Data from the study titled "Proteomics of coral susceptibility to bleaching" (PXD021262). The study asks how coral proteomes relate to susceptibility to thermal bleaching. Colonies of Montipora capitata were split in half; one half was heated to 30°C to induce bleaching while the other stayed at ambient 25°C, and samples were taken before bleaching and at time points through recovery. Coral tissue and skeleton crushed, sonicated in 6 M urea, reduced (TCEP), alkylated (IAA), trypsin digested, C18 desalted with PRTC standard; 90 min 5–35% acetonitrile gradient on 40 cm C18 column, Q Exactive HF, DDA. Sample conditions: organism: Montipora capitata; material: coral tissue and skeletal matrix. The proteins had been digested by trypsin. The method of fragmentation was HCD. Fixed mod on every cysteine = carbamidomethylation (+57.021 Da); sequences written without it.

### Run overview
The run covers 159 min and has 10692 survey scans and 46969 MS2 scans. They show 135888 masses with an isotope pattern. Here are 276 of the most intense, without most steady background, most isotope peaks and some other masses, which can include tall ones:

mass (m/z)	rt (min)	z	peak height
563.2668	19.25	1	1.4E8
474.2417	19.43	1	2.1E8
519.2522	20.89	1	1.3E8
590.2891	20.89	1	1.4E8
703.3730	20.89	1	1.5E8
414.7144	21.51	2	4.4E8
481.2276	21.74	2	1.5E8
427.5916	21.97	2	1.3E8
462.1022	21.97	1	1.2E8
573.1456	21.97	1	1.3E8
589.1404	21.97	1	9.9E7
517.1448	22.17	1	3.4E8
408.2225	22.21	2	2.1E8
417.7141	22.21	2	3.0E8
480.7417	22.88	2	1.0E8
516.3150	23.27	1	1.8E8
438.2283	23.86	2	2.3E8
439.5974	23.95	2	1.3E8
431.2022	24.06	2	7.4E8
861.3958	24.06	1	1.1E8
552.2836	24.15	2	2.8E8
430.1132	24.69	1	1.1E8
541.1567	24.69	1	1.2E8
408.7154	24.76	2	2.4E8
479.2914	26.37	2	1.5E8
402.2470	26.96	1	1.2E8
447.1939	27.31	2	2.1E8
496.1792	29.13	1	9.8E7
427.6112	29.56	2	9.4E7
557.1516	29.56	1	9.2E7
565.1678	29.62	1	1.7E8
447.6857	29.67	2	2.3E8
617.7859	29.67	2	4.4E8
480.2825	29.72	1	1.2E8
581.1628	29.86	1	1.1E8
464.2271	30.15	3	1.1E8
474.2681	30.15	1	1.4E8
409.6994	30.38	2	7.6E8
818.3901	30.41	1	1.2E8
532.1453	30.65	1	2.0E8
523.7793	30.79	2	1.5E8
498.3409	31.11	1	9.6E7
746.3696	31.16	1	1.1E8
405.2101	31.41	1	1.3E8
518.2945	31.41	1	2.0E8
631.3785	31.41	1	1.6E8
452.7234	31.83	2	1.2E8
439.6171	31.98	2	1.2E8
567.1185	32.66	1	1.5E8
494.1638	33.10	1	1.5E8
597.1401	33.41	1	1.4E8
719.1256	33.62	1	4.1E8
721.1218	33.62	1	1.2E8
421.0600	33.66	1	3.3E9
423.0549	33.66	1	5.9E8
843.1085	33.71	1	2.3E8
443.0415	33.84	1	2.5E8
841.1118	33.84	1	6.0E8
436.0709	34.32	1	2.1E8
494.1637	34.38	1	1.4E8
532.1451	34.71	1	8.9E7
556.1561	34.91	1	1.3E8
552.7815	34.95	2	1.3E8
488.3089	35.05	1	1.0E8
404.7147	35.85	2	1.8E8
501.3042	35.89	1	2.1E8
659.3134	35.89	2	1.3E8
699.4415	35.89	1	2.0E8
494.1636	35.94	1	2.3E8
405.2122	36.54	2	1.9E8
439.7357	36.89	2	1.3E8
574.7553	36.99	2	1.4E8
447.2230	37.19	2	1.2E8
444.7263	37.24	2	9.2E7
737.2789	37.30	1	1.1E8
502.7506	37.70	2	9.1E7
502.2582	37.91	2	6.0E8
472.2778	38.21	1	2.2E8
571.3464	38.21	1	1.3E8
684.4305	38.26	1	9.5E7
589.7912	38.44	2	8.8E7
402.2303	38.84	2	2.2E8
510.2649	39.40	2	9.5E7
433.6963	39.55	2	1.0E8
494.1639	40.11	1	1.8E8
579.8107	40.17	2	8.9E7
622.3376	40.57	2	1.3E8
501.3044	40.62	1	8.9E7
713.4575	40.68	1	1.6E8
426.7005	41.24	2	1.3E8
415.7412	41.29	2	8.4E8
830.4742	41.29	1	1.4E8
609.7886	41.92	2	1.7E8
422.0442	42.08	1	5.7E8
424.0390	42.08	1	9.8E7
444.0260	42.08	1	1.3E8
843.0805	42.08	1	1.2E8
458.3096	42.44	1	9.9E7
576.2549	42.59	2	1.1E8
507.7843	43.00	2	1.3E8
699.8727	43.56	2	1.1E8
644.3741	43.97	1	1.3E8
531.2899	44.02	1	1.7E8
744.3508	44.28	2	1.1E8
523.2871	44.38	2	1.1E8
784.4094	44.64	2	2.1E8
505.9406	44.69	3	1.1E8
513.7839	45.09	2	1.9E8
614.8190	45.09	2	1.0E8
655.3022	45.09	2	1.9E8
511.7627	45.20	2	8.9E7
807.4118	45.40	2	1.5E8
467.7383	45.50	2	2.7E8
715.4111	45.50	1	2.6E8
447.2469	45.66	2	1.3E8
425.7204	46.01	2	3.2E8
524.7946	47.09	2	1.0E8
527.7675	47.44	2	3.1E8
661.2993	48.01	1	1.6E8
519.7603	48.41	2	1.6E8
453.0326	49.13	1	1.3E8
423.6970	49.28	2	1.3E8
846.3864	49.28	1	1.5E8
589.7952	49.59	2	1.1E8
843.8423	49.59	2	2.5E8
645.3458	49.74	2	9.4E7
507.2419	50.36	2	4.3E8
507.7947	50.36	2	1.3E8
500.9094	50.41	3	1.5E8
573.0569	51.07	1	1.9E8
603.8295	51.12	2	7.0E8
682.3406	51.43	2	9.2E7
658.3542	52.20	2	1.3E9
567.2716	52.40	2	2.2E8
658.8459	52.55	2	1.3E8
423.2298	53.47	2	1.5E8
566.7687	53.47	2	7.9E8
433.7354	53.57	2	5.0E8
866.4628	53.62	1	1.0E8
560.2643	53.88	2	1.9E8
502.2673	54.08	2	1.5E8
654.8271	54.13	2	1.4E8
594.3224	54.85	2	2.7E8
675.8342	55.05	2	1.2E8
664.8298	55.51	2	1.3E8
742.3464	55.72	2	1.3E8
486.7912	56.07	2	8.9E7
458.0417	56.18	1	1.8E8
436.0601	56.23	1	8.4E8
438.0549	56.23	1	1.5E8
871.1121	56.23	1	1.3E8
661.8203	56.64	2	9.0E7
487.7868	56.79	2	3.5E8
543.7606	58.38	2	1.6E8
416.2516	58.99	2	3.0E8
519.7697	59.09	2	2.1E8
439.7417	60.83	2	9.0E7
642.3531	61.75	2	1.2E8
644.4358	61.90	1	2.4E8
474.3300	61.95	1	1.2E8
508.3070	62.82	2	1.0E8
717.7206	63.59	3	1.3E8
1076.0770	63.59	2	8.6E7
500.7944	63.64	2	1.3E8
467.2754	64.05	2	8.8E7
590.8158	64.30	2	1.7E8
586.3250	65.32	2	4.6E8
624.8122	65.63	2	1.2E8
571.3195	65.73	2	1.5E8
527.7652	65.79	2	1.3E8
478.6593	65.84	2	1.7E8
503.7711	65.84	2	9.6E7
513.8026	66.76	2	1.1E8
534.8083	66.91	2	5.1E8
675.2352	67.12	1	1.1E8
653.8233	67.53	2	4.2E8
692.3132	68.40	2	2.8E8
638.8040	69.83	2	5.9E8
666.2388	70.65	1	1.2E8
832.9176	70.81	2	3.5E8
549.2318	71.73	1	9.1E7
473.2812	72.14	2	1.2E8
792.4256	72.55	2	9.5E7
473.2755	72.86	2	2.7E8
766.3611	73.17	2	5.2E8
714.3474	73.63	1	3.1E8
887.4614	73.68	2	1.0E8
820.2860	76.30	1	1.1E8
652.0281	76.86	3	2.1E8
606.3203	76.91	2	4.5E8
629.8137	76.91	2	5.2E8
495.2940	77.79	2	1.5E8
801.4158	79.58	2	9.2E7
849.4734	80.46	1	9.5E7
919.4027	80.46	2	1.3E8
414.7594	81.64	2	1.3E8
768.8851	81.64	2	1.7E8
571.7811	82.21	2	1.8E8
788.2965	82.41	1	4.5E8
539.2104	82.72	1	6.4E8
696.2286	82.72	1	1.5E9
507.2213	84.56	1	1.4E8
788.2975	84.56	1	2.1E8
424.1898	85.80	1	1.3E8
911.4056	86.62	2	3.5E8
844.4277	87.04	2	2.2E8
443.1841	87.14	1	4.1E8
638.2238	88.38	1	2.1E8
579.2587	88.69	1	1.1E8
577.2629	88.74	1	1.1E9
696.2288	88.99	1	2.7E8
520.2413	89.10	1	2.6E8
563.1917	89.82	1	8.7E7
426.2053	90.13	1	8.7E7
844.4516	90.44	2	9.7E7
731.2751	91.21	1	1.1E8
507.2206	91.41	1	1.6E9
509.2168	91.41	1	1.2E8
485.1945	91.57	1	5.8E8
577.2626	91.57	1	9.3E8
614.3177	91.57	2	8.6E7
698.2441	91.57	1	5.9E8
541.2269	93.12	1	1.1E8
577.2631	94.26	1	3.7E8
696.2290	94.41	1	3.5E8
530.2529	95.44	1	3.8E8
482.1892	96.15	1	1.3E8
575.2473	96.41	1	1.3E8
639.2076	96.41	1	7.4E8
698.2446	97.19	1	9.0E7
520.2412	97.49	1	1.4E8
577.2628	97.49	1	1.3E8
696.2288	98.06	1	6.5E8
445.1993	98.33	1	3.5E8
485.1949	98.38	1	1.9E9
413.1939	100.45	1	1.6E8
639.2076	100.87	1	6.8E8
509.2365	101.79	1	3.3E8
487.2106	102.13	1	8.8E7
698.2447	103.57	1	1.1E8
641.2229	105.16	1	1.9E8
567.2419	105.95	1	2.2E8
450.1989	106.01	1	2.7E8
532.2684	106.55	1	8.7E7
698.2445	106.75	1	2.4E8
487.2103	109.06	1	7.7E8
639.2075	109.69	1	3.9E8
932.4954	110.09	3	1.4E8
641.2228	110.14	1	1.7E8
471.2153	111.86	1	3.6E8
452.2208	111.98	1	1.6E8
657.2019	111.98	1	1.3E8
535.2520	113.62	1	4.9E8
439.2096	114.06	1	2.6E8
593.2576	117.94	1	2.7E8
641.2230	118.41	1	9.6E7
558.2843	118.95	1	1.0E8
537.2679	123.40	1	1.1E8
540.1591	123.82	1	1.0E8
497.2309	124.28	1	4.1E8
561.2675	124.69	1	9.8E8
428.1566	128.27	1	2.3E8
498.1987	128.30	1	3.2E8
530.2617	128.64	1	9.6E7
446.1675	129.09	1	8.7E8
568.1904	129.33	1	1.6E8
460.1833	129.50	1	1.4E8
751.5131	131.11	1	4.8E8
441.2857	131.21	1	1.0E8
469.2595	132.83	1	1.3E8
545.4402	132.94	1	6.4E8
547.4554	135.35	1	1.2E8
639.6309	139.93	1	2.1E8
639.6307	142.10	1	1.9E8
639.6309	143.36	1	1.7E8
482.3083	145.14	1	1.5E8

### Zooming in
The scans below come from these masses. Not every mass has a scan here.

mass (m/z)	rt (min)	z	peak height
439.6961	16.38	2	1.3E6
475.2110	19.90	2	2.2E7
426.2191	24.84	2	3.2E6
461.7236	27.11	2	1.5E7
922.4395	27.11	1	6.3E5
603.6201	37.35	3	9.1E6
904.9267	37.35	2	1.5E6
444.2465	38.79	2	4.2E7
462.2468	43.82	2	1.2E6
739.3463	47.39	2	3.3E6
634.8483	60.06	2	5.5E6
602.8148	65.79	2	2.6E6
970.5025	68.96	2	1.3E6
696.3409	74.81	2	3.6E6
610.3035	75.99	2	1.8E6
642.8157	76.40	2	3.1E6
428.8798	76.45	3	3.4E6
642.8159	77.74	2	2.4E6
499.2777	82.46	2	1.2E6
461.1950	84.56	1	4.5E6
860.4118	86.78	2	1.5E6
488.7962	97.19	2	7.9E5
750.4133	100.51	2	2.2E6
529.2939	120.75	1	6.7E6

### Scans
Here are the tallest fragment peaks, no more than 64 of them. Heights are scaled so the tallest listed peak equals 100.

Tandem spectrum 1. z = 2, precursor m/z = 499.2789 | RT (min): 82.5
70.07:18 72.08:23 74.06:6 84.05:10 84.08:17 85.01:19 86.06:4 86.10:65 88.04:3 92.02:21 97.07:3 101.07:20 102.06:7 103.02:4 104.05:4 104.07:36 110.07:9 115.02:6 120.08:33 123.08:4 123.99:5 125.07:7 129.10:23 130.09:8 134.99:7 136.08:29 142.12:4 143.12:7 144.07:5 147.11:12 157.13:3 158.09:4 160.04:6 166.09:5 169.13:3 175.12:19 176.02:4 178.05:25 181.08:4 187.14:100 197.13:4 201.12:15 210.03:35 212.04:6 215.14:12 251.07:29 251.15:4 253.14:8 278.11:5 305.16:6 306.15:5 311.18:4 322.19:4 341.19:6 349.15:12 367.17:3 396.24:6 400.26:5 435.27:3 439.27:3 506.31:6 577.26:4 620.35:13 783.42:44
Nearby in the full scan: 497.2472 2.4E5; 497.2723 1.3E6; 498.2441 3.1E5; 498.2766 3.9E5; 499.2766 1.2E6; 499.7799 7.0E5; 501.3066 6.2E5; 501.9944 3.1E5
Peak annotations:
mz,ion
175.12,y1
322.19,y2
435.27,y3
506.31,y4
620.35,y5
783.42,y6
215.14,b2
158.09,y1-NH3
305.16,y2-NH3
197.13,b2-H2O
74.06,a1
187.14,a2
278.11,internal-YN
349.15,internal-YNA
86.10,imm(L/I)
120.08,imm(F)
136.08,imm(Y)
Call: TIYNALFR
Chance of being right: 0.99

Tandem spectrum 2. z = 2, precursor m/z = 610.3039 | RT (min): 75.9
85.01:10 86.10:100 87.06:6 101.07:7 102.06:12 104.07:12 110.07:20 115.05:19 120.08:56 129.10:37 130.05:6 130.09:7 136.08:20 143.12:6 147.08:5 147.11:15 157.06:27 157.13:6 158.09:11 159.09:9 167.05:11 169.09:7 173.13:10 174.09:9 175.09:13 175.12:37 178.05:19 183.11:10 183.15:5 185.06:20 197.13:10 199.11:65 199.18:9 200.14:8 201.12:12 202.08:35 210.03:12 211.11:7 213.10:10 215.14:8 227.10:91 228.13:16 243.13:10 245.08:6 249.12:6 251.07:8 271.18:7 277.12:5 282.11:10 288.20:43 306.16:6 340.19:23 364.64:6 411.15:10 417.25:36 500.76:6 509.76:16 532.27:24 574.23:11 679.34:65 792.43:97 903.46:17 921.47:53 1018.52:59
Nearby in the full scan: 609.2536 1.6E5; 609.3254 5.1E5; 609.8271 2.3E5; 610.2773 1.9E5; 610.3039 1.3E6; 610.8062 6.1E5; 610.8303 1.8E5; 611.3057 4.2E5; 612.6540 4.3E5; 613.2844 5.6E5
Peak annotations:
mz,ion
175.12,y1
288.20,y2
417.25,y3
532.27,y4
679.34,y5
792.43,y6
921.47,y7
1018.52,y8
509.76,y8++
202.08,b2
158.09,y1-NH3
271.18,y2-NH3
903.46,y7-H2O
500.76,y8-H2O++
185.06,b2-NH3
282.11,b3-NH3
411.15,b4-NH3
174.09,a2
199.11,internal-PE-CO
215.14,internal-EL-CO
227.10,internal-PE
243.13,internal-EL
245.08,internal-N[+0.9840]E
340.19,internal-PEL
86.10,imm(L/I)
87.06,imm(N)
102.06,imm(E)
120.08,imm(F)
Call: SNPELFN[+0.9840]ELR
Chance of being right: 0.99

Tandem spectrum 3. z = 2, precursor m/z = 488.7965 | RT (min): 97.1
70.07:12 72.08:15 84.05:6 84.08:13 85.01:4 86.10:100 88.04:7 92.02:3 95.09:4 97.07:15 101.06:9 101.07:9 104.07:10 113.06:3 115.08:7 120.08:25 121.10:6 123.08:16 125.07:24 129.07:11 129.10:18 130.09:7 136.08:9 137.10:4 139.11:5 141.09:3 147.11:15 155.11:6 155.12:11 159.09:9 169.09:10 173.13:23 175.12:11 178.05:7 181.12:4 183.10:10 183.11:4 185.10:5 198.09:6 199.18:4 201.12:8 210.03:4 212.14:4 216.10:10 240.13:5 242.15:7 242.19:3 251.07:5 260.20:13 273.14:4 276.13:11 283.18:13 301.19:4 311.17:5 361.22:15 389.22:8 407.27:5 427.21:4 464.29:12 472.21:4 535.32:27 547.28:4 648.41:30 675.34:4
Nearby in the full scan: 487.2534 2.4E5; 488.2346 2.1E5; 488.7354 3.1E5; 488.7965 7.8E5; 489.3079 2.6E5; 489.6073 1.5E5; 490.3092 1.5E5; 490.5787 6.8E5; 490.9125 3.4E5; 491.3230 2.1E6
Peak annotations:
mz,ion
147.11,y1
260.20,y2
407.27,y3
464.29,y4
535.32,y5
648.41,y6
129.07,b2
216.10,b3
129.10,y1-H2O
130.09,y1-NH3
242.19,y2-H2O
198.09,b3-H2O
311.17,b4-H2O
101.07,a2
173.13,internal-SI-CO
183.11,internal-SI-H2O
201.12,internal-SI
242.15,internal-LAG
276.13,internal-AGF
389.22,internal-LAGF
84.08,imm(K-NH3)
86.10,imm(L/I)
120.08,imm(F)
Call: AGSILAGFLK
Chance of being right: 0.99

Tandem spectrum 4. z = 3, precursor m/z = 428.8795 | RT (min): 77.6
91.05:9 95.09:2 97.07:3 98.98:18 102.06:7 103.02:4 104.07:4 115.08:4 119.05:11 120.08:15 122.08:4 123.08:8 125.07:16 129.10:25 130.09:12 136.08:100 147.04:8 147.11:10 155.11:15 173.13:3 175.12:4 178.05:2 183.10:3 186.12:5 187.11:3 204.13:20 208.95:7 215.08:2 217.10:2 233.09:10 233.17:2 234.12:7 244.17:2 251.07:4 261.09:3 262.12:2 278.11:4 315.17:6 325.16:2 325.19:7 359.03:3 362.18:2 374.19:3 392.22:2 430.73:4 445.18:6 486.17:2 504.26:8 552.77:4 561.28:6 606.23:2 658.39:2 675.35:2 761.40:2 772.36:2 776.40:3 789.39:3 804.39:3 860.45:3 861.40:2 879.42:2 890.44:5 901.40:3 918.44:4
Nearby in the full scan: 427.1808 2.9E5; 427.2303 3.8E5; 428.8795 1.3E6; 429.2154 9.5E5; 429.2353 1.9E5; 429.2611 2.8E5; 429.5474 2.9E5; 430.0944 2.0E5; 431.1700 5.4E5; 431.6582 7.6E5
Peak annotations: -
Call: no peptide assigned

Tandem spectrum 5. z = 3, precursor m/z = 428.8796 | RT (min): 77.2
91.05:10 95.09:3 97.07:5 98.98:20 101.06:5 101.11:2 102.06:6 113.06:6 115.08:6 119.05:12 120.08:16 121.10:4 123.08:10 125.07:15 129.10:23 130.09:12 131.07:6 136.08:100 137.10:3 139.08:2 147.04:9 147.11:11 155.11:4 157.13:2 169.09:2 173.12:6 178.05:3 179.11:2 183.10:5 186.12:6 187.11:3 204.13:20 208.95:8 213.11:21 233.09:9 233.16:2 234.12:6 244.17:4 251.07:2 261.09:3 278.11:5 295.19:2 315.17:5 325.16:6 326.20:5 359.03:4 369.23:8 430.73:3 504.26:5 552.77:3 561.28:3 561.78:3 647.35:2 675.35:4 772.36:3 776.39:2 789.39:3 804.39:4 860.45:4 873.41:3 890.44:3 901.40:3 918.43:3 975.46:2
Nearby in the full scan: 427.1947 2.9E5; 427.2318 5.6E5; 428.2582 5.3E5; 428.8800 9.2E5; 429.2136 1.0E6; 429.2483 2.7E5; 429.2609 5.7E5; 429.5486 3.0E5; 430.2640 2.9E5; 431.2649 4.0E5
Peak annotations: -
Call: unidentified

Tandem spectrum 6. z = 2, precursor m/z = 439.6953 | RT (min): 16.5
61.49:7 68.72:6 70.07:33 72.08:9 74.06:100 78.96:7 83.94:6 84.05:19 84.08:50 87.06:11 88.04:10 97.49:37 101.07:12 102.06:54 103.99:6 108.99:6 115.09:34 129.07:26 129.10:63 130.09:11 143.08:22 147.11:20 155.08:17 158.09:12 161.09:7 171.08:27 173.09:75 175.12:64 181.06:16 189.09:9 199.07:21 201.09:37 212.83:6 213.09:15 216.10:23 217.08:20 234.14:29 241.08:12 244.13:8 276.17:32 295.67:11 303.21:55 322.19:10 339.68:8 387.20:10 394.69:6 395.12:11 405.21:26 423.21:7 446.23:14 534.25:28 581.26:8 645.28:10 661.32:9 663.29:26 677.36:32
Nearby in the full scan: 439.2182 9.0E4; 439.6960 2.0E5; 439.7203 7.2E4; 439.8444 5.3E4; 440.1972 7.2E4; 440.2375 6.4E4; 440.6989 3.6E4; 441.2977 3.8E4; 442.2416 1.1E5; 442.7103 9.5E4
Peak annotations:
mz,ion
175.12,y1
276.17,y2
405.21,y3
534.25,y4
663.29,y5
216.10,b2
158.09,y1-NH3
387.20,y3-H2O
645.28,y5-H2O
199.07,b2-NH3
74.06,a1
84.05,imm(E-H2O)
87.06,imm(N)
102.06,imm(E)
Call: TNEEETR
Chance of being right: 0.99

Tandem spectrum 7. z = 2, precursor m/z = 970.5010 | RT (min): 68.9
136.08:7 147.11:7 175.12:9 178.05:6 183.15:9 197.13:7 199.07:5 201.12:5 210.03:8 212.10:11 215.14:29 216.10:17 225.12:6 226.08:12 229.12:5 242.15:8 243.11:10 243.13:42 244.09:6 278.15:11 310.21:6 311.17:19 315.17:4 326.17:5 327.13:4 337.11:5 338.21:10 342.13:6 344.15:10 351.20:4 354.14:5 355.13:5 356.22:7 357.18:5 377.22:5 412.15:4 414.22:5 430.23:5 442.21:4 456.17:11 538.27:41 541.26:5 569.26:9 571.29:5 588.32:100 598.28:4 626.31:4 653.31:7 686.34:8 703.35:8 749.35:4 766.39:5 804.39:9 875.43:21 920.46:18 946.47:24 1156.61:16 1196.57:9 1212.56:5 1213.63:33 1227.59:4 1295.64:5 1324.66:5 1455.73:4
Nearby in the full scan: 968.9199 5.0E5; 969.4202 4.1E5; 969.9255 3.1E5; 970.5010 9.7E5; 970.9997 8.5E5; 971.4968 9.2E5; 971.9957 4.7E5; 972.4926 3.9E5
Peak annotations: -
Call: not identified

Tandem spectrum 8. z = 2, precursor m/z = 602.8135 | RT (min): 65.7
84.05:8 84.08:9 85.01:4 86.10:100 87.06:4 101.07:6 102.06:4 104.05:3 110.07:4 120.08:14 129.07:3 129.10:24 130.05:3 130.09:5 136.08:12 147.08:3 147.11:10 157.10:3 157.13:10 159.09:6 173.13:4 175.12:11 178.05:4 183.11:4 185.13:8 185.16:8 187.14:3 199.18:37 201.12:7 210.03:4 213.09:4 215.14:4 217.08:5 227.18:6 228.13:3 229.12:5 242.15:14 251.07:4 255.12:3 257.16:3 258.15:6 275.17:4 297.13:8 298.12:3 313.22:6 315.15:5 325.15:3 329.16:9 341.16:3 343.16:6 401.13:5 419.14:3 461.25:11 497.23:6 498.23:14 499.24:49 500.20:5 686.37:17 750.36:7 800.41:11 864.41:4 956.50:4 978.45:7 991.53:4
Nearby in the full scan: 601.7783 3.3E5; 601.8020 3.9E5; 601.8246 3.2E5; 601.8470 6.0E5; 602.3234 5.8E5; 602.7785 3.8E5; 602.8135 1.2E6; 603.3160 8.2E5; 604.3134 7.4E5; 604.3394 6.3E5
Peak annotations: -
Call: unassigned

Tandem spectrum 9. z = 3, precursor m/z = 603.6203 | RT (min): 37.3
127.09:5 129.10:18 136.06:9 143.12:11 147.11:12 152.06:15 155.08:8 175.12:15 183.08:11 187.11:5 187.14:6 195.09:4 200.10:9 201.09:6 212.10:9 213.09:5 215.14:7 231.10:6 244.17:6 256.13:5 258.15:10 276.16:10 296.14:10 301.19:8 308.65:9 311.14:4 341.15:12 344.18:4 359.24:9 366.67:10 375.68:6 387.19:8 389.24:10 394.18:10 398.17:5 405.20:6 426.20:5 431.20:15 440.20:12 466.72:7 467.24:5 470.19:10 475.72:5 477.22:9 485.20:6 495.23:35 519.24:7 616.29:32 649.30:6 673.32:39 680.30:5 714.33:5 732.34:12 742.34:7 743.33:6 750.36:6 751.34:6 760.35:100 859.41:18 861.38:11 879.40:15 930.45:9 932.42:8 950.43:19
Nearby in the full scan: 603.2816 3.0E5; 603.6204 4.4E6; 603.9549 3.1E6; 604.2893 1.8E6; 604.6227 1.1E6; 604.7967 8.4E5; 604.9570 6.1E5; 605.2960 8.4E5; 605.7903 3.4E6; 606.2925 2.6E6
Peak annotations:
mz,ion
147.11,y1
276.16,y2
405.20,y3
519.24,y4
616.29,y5
308.65,y5++
673.32,y6
760.35,y7
859.41,y8
930.45,y9
200.10,b2
394.18,b4
495.23,b5
649.30,b7
750.36,b8
375.68,b8++
879.40,b9
440.20,b9++
950.43,b10
475.72,b10++
129.10,y1-H2O
258.15,y2-H2O
387.19,y3-H2O
742.34,y7-H2O
743.33,y7-NH3
183.08,b2-NH3
477.22,b5-H2O
732.34,b8-H2O
366.67,b8-H2O++
861.38,b9-H2O
431.20,b9-H2O++
932.42,b10-H2O
466.72,b10-H2O++
467.24,a5
127.09,internal-PG-CO
155.08,internal-PG
187.11,internal-VS
195.09,internal-GH
201.09,internal-EA
212.10,internal-PN
213.09,internal-TE-H2O
231.10,internal-TE
256.13,internal-TPG
296.14,internal-GHT
341.15,internal-PNE
398.17,internal-GPNE
470.19,internal-PNEE
Call: AQGHTPGTEAVSGPNEEK
Chance of being right: 0.99

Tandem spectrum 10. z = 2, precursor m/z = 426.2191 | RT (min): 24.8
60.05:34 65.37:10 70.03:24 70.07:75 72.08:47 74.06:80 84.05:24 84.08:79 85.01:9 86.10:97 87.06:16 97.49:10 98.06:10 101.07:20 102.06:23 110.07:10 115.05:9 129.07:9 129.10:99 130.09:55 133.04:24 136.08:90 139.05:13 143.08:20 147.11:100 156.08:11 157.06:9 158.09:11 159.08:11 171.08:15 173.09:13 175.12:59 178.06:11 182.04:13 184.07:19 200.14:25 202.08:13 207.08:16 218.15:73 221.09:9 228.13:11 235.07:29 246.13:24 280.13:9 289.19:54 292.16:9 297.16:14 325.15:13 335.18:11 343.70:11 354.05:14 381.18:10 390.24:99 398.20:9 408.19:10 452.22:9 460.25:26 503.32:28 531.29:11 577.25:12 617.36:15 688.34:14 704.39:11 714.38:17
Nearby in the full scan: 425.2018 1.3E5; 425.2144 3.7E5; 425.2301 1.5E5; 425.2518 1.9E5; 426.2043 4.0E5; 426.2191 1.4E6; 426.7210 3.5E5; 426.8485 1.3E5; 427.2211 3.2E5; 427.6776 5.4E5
Peak annotations:
mz,ion
147.11,y1
218.15,y2
289.19,y3
390.24,y4
503.32,y5
617.36,y6
704.39,y7
235.07,b2
129.10,y1-H2O
130.09,y1-NH3
200.14,y2-H2O
343.70,y7-H2O++
171.08,b2-CH4SO
398.20,b4-CH4SO
207.08,a2
60.05,imm(S)
74.06,imm(T)
84.08,imm(K-NH3)
86.10,imm(L/I)
87.06,imm(N)
Call: M[+15.9949]SNITAAK
Chance of being right: 0.99

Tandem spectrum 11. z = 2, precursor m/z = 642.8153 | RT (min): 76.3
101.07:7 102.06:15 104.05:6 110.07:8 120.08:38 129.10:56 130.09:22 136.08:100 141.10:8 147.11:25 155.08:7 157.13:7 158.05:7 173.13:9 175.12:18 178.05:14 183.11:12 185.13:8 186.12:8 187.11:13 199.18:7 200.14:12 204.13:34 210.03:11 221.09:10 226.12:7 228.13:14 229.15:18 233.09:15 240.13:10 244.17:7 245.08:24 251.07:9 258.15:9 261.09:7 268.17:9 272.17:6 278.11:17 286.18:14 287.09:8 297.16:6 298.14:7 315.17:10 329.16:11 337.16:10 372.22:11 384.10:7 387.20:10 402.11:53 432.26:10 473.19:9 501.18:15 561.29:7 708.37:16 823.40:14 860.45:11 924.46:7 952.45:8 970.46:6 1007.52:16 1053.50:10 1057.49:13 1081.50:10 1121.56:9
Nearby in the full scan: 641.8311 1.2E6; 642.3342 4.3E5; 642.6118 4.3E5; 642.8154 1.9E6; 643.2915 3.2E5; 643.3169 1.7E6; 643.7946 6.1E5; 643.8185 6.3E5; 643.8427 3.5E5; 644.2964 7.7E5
Peak annotations: -
Call: no peptide assigned

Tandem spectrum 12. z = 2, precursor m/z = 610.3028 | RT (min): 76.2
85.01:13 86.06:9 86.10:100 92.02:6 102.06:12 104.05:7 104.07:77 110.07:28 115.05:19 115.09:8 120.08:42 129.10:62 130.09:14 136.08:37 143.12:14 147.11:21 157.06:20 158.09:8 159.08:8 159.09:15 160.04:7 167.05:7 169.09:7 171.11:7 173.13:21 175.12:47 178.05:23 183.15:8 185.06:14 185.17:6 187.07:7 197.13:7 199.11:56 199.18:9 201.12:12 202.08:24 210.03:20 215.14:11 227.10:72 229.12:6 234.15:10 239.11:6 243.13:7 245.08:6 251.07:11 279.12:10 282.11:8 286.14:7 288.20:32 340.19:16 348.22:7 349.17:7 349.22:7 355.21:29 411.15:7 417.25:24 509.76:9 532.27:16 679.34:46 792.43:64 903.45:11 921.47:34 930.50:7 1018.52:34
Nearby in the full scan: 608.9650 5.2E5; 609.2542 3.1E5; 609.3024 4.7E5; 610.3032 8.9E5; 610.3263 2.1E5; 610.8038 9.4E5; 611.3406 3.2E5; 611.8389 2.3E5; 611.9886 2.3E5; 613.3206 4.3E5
The same precursor as scan 2 and at about the same time. The peaks in common include scan 2's y2, y3, y4, y5, y6, y7, y8 and y8++.
Peak annotations:
mz,ion
175.12,y1
288.20,y2
417.25,y3
532.27,y4
679.34,y5
792.43,y6
921.47,y7
1018.52,y8
509.76,y8++
202.08,b2
158.09,y1-NH3
903.45,y7-H2O
185.06,b2-NH3
282.11,b3-NH3
411.15,b4-NH3
340.19,internal-PEL
86.10,imm(L/I)
102.06,imm(E)
120.08,imm(F)
Call: SNPELFN[+0.9840]ELR
Chance of being right: 0.99

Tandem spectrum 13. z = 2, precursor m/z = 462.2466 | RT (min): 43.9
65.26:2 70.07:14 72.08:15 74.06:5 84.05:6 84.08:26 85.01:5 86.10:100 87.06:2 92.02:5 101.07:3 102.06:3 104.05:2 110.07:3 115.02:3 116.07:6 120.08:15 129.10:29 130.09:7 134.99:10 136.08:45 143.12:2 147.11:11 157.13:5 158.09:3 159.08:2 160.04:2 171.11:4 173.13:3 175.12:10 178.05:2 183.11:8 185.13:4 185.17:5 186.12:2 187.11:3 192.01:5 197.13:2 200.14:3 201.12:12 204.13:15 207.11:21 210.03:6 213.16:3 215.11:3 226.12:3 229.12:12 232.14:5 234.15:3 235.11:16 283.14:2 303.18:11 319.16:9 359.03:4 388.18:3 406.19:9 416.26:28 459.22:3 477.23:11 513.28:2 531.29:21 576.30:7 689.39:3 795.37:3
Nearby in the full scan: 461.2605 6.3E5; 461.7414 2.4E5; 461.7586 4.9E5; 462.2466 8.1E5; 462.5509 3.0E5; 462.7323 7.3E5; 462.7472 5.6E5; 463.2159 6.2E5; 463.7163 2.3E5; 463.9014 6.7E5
Peak annotations:
mz,ion
147.11,y1
204.13,y2
319.16,y3
406.19,y4
477.23,y5
576.30,y6
689.39,y7
235.11,b2
129.10,y1-H2O
130.09,y1-NH3
186.12,y2-H2O
187.11,y2-NH3
388.18,y4-H2O
459.22,y5-H2O
207.11,a2
143.12,internal-VA-CO
157.13,internal-AI-CO
159.08,internal-AS
171.11,internal-VA
185.13,internal-AI
185.17,internal-IV-CO
213.16,internal-IV
72.08,imm(V)
84.08,imm(K-NH3)
86.10,imm(L/I)
136.08,imm(Y)
Call: YAIVASDGK
Chance of being right: 0.99

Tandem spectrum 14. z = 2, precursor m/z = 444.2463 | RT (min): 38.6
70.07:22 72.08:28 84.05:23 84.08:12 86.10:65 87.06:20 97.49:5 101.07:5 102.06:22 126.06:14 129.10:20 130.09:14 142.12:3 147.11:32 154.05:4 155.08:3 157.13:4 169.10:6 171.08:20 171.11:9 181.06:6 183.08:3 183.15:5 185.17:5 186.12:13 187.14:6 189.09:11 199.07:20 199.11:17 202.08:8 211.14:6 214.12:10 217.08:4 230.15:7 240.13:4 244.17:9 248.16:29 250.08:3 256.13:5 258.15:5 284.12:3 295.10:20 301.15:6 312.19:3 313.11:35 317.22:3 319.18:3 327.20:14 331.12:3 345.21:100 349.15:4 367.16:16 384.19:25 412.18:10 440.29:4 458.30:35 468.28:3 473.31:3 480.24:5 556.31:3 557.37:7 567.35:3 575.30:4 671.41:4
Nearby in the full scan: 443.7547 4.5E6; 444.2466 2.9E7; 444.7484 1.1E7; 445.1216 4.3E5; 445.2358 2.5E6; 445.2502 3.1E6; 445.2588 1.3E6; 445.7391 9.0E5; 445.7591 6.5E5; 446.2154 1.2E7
Peak annotations:
mz,ion
147.11,y1
248.16,y2
345.21,y3
458.30,y4
557.37,y5
671.41,y6
217.08,b2
331.12,b3
129.10,y1-H2O
130.09,y1-NH3
230.15,y2-H2O
327.20,y3-H2O
440.29,y4-H2O
199.07,b2-H2O
313.11,b3-H2O
412.18,b4-H2O
102.06,a1
189.09,a2
171.11,internal-PT-CO
183.15,internal-LP-CO
186.12,internal-NV-CO
199.11,internal-PT
202.08,internal-SN
211.14,internal-LP
214.12,internal-NV
301.15,internal-SNV
312.19,internal-LPT
70.07,imm(P)
72.08,imm(V)
84.05,imm(E-H2O)
84.08,imm(K-NH3)
86.10,imm(L/I)
87.06,imm(N)
Call: ESNVLPTK
Chance of being right: 0.99

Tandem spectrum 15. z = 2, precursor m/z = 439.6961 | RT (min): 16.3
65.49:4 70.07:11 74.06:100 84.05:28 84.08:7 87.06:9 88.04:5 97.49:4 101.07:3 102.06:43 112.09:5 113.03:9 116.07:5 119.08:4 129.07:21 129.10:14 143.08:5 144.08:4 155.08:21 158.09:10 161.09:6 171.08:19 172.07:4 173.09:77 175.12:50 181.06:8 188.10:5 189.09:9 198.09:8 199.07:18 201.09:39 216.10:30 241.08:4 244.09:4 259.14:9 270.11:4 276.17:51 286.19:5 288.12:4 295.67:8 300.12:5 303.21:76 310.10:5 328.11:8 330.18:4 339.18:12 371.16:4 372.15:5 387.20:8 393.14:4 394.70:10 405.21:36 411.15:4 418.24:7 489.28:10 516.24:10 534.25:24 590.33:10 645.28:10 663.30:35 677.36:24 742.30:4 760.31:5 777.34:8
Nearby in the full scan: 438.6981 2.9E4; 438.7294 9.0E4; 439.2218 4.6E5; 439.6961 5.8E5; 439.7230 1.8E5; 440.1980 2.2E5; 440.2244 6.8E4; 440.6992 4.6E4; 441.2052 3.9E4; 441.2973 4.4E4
Same precursor as scan 6 and at about the same time. The peaks in common include scan 6's b2, y1, y2, y3, y4 and y5.
Peak annotations:
mz,ion
175.12,y1
276.17,y2
405.21,y3
534.25,y4
663.30,y5
777.34,y6
216.10,b2
158.09,y1-NH3
259.14,y2-NH3
387.20,y3-H2O
516.24,y4-H2O
645.28,y5-H2O
760.31,y6-NH3
198.09,b2-H2O
199.07,b2-NH3
328.11,b3-NH3
74.06,a1
188.10,a2
244.09,internal-NE
84.05,imm(E-H2O)
87.06,imm(N)
102.06,imm(E)
112.09,imm(R-NH3)
Call: TNEEETR
Chance of being right: 0.99

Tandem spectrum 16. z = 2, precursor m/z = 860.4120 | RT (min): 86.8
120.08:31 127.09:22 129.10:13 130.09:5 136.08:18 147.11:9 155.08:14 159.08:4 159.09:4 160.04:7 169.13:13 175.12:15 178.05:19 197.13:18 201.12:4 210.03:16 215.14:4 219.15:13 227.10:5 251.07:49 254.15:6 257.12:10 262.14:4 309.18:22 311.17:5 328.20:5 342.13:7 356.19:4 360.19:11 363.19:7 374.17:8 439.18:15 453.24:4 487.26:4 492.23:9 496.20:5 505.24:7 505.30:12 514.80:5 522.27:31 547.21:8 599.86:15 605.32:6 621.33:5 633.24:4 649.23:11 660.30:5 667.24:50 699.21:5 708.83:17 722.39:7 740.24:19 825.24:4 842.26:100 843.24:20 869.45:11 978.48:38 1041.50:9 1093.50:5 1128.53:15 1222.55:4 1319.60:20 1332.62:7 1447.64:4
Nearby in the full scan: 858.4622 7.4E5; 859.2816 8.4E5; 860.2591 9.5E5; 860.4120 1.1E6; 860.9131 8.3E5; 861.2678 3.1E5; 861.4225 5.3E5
Peak annotations:
mz,ion
147.11,y1
262.14,y2
363.19,y3
492.23,y4
605.32,y5
978.48,y8
1093.50,y9
1222.55,y10
1319.60,y11
660.30,y11++
708.83,y12++
129.10,y1-H2O
130.09,y1-NH3
219.15,a2
342.13,internal-PED
374.17,internal-PFE
439.18,internal-PPED
487.26,internal-PFEI
120.08,imm(F)
Call: VFGPPEDPFEIETDK
Chance of being right: 0.99

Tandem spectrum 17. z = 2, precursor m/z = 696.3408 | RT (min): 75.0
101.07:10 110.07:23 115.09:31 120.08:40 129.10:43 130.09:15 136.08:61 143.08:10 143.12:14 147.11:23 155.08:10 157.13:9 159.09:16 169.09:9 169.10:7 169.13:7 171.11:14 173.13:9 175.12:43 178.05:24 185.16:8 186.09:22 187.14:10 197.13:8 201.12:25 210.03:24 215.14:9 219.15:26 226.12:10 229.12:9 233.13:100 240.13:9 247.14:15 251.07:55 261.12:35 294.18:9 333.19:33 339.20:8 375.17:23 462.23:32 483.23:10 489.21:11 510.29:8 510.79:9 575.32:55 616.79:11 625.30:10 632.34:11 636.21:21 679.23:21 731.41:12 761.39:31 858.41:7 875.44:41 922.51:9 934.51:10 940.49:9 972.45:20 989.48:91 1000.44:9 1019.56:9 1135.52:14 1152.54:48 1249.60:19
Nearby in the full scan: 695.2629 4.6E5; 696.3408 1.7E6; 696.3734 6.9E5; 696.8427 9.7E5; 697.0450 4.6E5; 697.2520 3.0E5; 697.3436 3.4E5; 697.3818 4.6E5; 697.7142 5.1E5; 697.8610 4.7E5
Peak annotations:
mz,ion
175.12,y1
333.19,y3
462.23,y4
575.32,y5
761.39,y6
875.44,y7
989.48,y8
1152.54,y9
1249.60,y10
625.30,y10++
143.08,b2
240.13,b3
858.41,y7-NH3
972.45,y8-NH3
1135.52,y9-NH3
616.79,y10-NH3++
115.09,a2
169.10,internal-AP
233.13,internal-PY-CO
261.12,internal-PY
375.17,internal-PYN
489.21,internal-PYNN
136.08,imm(Y)
159.09,imm(W)
Call: AAPYNNWLESAR
Chance of being right: 0.99

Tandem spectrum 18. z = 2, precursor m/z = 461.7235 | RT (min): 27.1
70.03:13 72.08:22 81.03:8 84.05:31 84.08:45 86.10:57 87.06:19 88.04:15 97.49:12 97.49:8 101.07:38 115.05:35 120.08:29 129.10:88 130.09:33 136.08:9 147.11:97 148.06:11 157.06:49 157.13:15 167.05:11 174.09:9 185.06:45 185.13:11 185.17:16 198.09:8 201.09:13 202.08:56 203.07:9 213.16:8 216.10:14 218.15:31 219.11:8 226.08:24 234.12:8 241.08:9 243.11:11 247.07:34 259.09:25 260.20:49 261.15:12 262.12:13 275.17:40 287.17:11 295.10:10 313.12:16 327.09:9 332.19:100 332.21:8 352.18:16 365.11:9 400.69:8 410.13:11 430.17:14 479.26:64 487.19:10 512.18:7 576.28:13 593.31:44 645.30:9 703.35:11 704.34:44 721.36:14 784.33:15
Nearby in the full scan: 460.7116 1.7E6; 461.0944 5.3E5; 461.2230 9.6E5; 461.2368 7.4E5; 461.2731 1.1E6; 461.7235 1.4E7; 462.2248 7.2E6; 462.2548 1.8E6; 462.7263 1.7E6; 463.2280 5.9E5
Peak annotations:
mz,ion
147.11,y1
218.15,y2
275.17,y3
332.19,y4
479.26,y5
593.31,y6
721.36,y7
202.08,b2
129.10,y1-H2O
130.09,y1-NH3
576.28,y6-NH3
704.34,y7-NH3
185.06,b2-NH3
313.12,b3-NH3
174.09,a2
115.05,internal-GG
234.12,internal-NF-CO
243.11,internal-NQ
262.12,internal-NF
84.05,imm(Q-NH3)
84.08,imm(K-NH3)
87.06,imm(N)
101.07,imm(Q)
120.08,imm(F)
Call: SNQNFGGAK
Chance of being right: 0.99

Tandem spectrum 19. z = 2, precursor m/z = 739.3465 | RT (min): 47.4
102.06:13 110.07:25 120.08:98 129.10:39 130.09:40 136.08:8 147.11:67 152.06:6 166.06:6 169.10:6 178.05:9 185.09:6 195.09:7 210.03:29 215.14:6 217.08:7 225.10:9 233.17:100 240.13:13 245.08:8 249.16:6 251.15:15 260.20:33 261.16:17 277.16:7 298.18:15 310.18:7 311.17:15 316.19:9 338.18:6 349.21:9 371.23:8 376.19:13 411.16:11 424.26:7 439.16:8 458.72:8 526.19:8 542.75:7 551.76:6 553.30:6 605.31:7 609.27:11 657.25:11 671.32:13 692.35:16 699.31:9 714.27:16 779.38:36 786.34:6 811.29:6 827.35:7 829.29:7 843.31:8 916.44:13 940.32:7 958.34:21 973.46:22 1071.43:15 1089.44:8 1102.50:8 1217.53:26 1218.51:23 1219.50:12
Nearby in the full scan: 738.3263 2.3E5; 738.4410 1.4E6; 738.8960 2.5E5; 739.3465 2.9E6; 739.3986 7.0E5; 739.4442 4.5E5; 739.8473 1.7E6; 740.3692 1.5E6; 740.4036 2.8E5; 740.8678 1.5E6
Peak annotations: -
Call: no reliable match

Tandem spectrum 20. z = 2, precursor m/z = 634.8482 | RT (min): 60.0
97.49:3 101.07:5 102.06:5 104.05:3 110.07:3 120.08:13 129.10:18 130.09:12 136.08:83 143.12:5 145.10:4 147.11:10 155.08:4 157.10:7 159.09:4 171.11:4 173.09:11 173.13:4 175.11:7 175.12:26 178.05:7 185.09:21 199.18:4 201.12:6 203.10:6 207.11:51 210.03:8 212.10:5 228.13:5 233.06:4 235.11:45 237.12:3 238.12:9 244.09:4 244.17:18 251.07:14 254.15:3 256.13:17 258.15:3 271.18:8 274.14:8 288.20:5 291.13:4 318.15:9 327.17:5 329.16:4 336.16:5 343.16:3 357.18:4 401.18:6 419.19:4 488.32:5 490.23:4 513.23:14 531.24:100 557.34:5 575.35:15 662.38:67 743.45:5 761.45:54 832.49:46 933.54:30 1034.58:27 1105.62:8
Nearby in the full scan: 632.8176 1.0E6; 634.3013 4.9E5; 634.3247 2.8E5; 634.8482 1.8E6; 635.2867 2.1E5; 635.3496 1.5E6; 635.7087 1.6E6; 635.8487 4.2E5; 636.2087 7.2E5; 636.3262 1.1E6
Peak annotations:
mz,ion
175.12,y1
288.20,y2
488.32,y4
575.35,y5
662.38,y6
761.45,y7
832.49,y8
933.54,y9
1034.58,y10
1105.62,y11
235.11,b2
336.16,b3
271.18,y2-NH3
557.34,y5-H2O
743.45,y7-H2O
318.15,b3-H2O
419.19,b4-H2O
490.23,b5-H2O
207.11,a2
143.12,internal-AV-CO
145.10,internal-AT-CO
155.08,internal-AT-H2O
171.11,internal-AV
173.09,internal-AT
173.13,internal-SI-CO
175.11,internal-TT-CO
185.09,internal-TT-H2O
201.12,internal-SI
203.10,internal-TT
256.13,internal-ATT-H2O
258.15,internal-AVS
274.14,internal-ATT
136.08,imm(Y)
Call: YATTAVSSSIIR
Chance of being right: 0.99

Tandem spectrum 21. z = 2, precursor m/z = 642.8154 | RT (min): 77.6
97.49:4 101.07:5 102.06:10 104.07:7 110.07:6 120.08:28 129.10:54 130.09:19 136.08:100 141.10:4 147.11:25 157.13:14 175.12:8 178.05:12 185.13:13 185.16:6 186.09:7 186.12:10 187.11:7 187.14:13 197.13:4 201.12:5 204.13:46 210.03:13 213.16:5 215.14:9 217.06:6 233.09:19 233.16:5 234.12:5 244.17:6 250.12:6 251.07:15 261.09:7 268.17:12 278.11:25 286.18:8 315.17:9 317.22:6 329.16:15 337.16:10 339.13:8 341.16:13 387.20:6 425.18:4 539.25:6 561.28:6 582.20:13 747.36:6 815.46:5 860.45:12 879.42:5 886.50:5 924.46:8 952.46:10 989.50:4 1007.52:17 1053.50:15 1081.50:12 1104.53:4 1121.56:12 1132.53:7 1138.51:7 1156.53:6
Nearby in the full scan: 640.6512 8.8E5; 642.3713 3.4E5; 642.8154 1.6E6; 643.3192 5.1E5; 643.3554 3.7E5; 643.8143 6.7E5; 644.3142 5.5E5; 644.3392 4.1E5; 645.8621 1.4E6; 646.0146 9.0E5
Peak annotations: -
Call: unidentified

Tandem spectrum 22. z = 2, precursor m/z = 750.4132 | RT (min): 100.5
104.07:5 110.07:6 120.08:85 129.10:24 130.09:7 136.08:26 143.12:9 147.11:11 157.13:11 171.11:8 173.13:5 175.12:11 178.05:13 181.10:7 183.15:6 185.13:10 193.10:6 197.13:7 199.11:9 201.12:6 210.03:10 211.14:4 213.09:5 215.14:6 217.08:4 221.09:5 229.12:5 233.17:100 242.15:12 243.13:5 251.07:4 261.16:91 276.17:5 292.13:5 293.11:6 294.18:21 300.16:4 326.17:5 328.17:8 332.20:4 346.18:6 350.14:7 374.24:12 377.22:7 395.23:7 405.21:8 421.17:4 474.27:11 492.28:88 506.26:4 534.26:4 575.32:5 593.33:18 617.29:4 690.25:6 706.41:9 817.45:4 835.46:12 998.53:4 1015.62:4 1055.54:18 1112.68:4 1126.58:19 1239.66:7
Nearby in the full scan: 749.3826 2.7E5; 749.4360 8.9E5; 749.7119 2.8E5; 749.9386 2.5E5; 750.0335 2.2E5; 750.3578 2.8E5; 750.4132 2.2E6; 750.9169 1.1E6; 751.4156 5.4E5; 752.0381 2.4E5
Peak annotations:
mz,ion
147.11,y1
294.18,y2
395.23,y3
492.28,y4
593.33,y5
706.41,y6
835.46,y7
998.53,y8
1055.54,y9
1126.58,y10
1239.66,y11
261.16,b2
374.24,b3
129.10,y1-H2O
130.09,y1-NH3
276.17,y2-H2O
377.22,y3-H2O
474.27,y4-H2O
575.32,y5-H2O
817.45,y7-H2O
233.17,a2
157.13,internal-LA-CO
171.11,internal-TP-CO
181.10,internal-TP-H2O
185.13,internal-LA
193.10,internal-GY-CO
197.13,internal-LT-H2O
199.11,internal-TP
215.14,internal-LT
221.09,internal-GY
242.15,internal-LAG
243.13,internal-EL
292.13,internal-AGY
293.11,internal-YE
300.16,internal-TPT
328.17,internal-PTF-H2O
332.20,internal-FLA
346.18,internal-PTF
350.14,internal-GYE
405.21,internal-LAGY
421.17,internal-AGYE
120.08,imm(F)
136.08,imm(Y)
Call: LFLAGYELTPTFK
Chance of being right: 0.99

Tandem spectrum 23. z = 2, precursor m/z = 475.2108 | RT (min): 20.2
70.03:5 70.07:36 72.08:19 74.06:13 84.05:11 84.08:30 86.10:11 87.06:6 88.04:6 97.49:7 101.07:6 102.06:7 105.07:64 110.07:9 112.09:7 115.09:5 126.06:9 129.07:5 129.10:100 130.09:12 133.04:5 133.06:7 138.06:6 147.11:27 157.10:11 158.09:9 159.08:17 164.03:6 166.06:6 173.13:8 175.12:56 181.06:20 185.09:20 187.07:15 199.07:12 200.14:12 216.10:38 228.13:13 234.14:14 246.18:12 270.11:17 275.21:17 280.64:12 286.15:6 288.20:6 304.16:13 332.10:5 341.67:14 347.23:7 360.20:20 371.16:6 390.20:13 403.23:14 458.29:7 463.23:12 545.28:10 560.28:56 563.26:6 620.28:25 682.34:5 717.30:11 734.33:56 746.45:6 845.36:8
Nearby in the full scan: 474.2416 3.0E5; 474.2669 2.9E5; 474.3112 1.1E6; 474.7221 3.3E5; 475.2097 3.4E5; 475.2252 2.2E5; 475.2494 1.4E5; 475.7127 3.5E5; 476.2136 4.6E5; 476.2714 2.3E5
Peak annotations: -
Call: no confident match

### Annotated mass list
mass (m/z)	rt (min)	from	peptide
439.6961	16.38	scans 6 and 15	TNEEETR
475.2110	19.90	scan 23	no label
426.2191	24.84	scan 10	M[+15.9949]SNITAAK
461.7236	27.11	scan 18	SNQNFGGAK
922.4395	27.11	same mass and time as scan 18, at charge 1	SNQNFGGAK
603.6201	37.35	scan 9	AQGHTPGTEAVSGPNEEK
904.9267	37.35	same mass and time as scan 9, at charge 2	AQGHTPGTEAVSGPNEEK
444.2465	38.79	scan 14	ESNVLPTK
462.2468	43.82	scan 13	YAIVASDGK
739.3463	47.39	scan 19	no label
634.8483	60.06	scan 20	YATTAVSSSIIR
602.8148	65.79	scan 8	no label
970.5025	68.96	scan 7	no label
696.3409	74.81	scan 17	AAPYNNWLESAR
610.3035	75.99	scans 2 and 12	SNPELFN[+0.9840]ELR
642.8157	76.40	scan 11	no label
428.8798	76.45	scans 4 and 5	no label
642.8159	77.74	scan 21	no label
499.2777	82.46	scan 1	TIYNALFR
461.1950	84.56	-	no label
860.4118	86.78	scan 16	VFGPPEDPFEIETDK
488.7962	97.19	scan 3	AGSILAGFLK
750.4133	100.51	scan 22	LFLAGYELTPTFK
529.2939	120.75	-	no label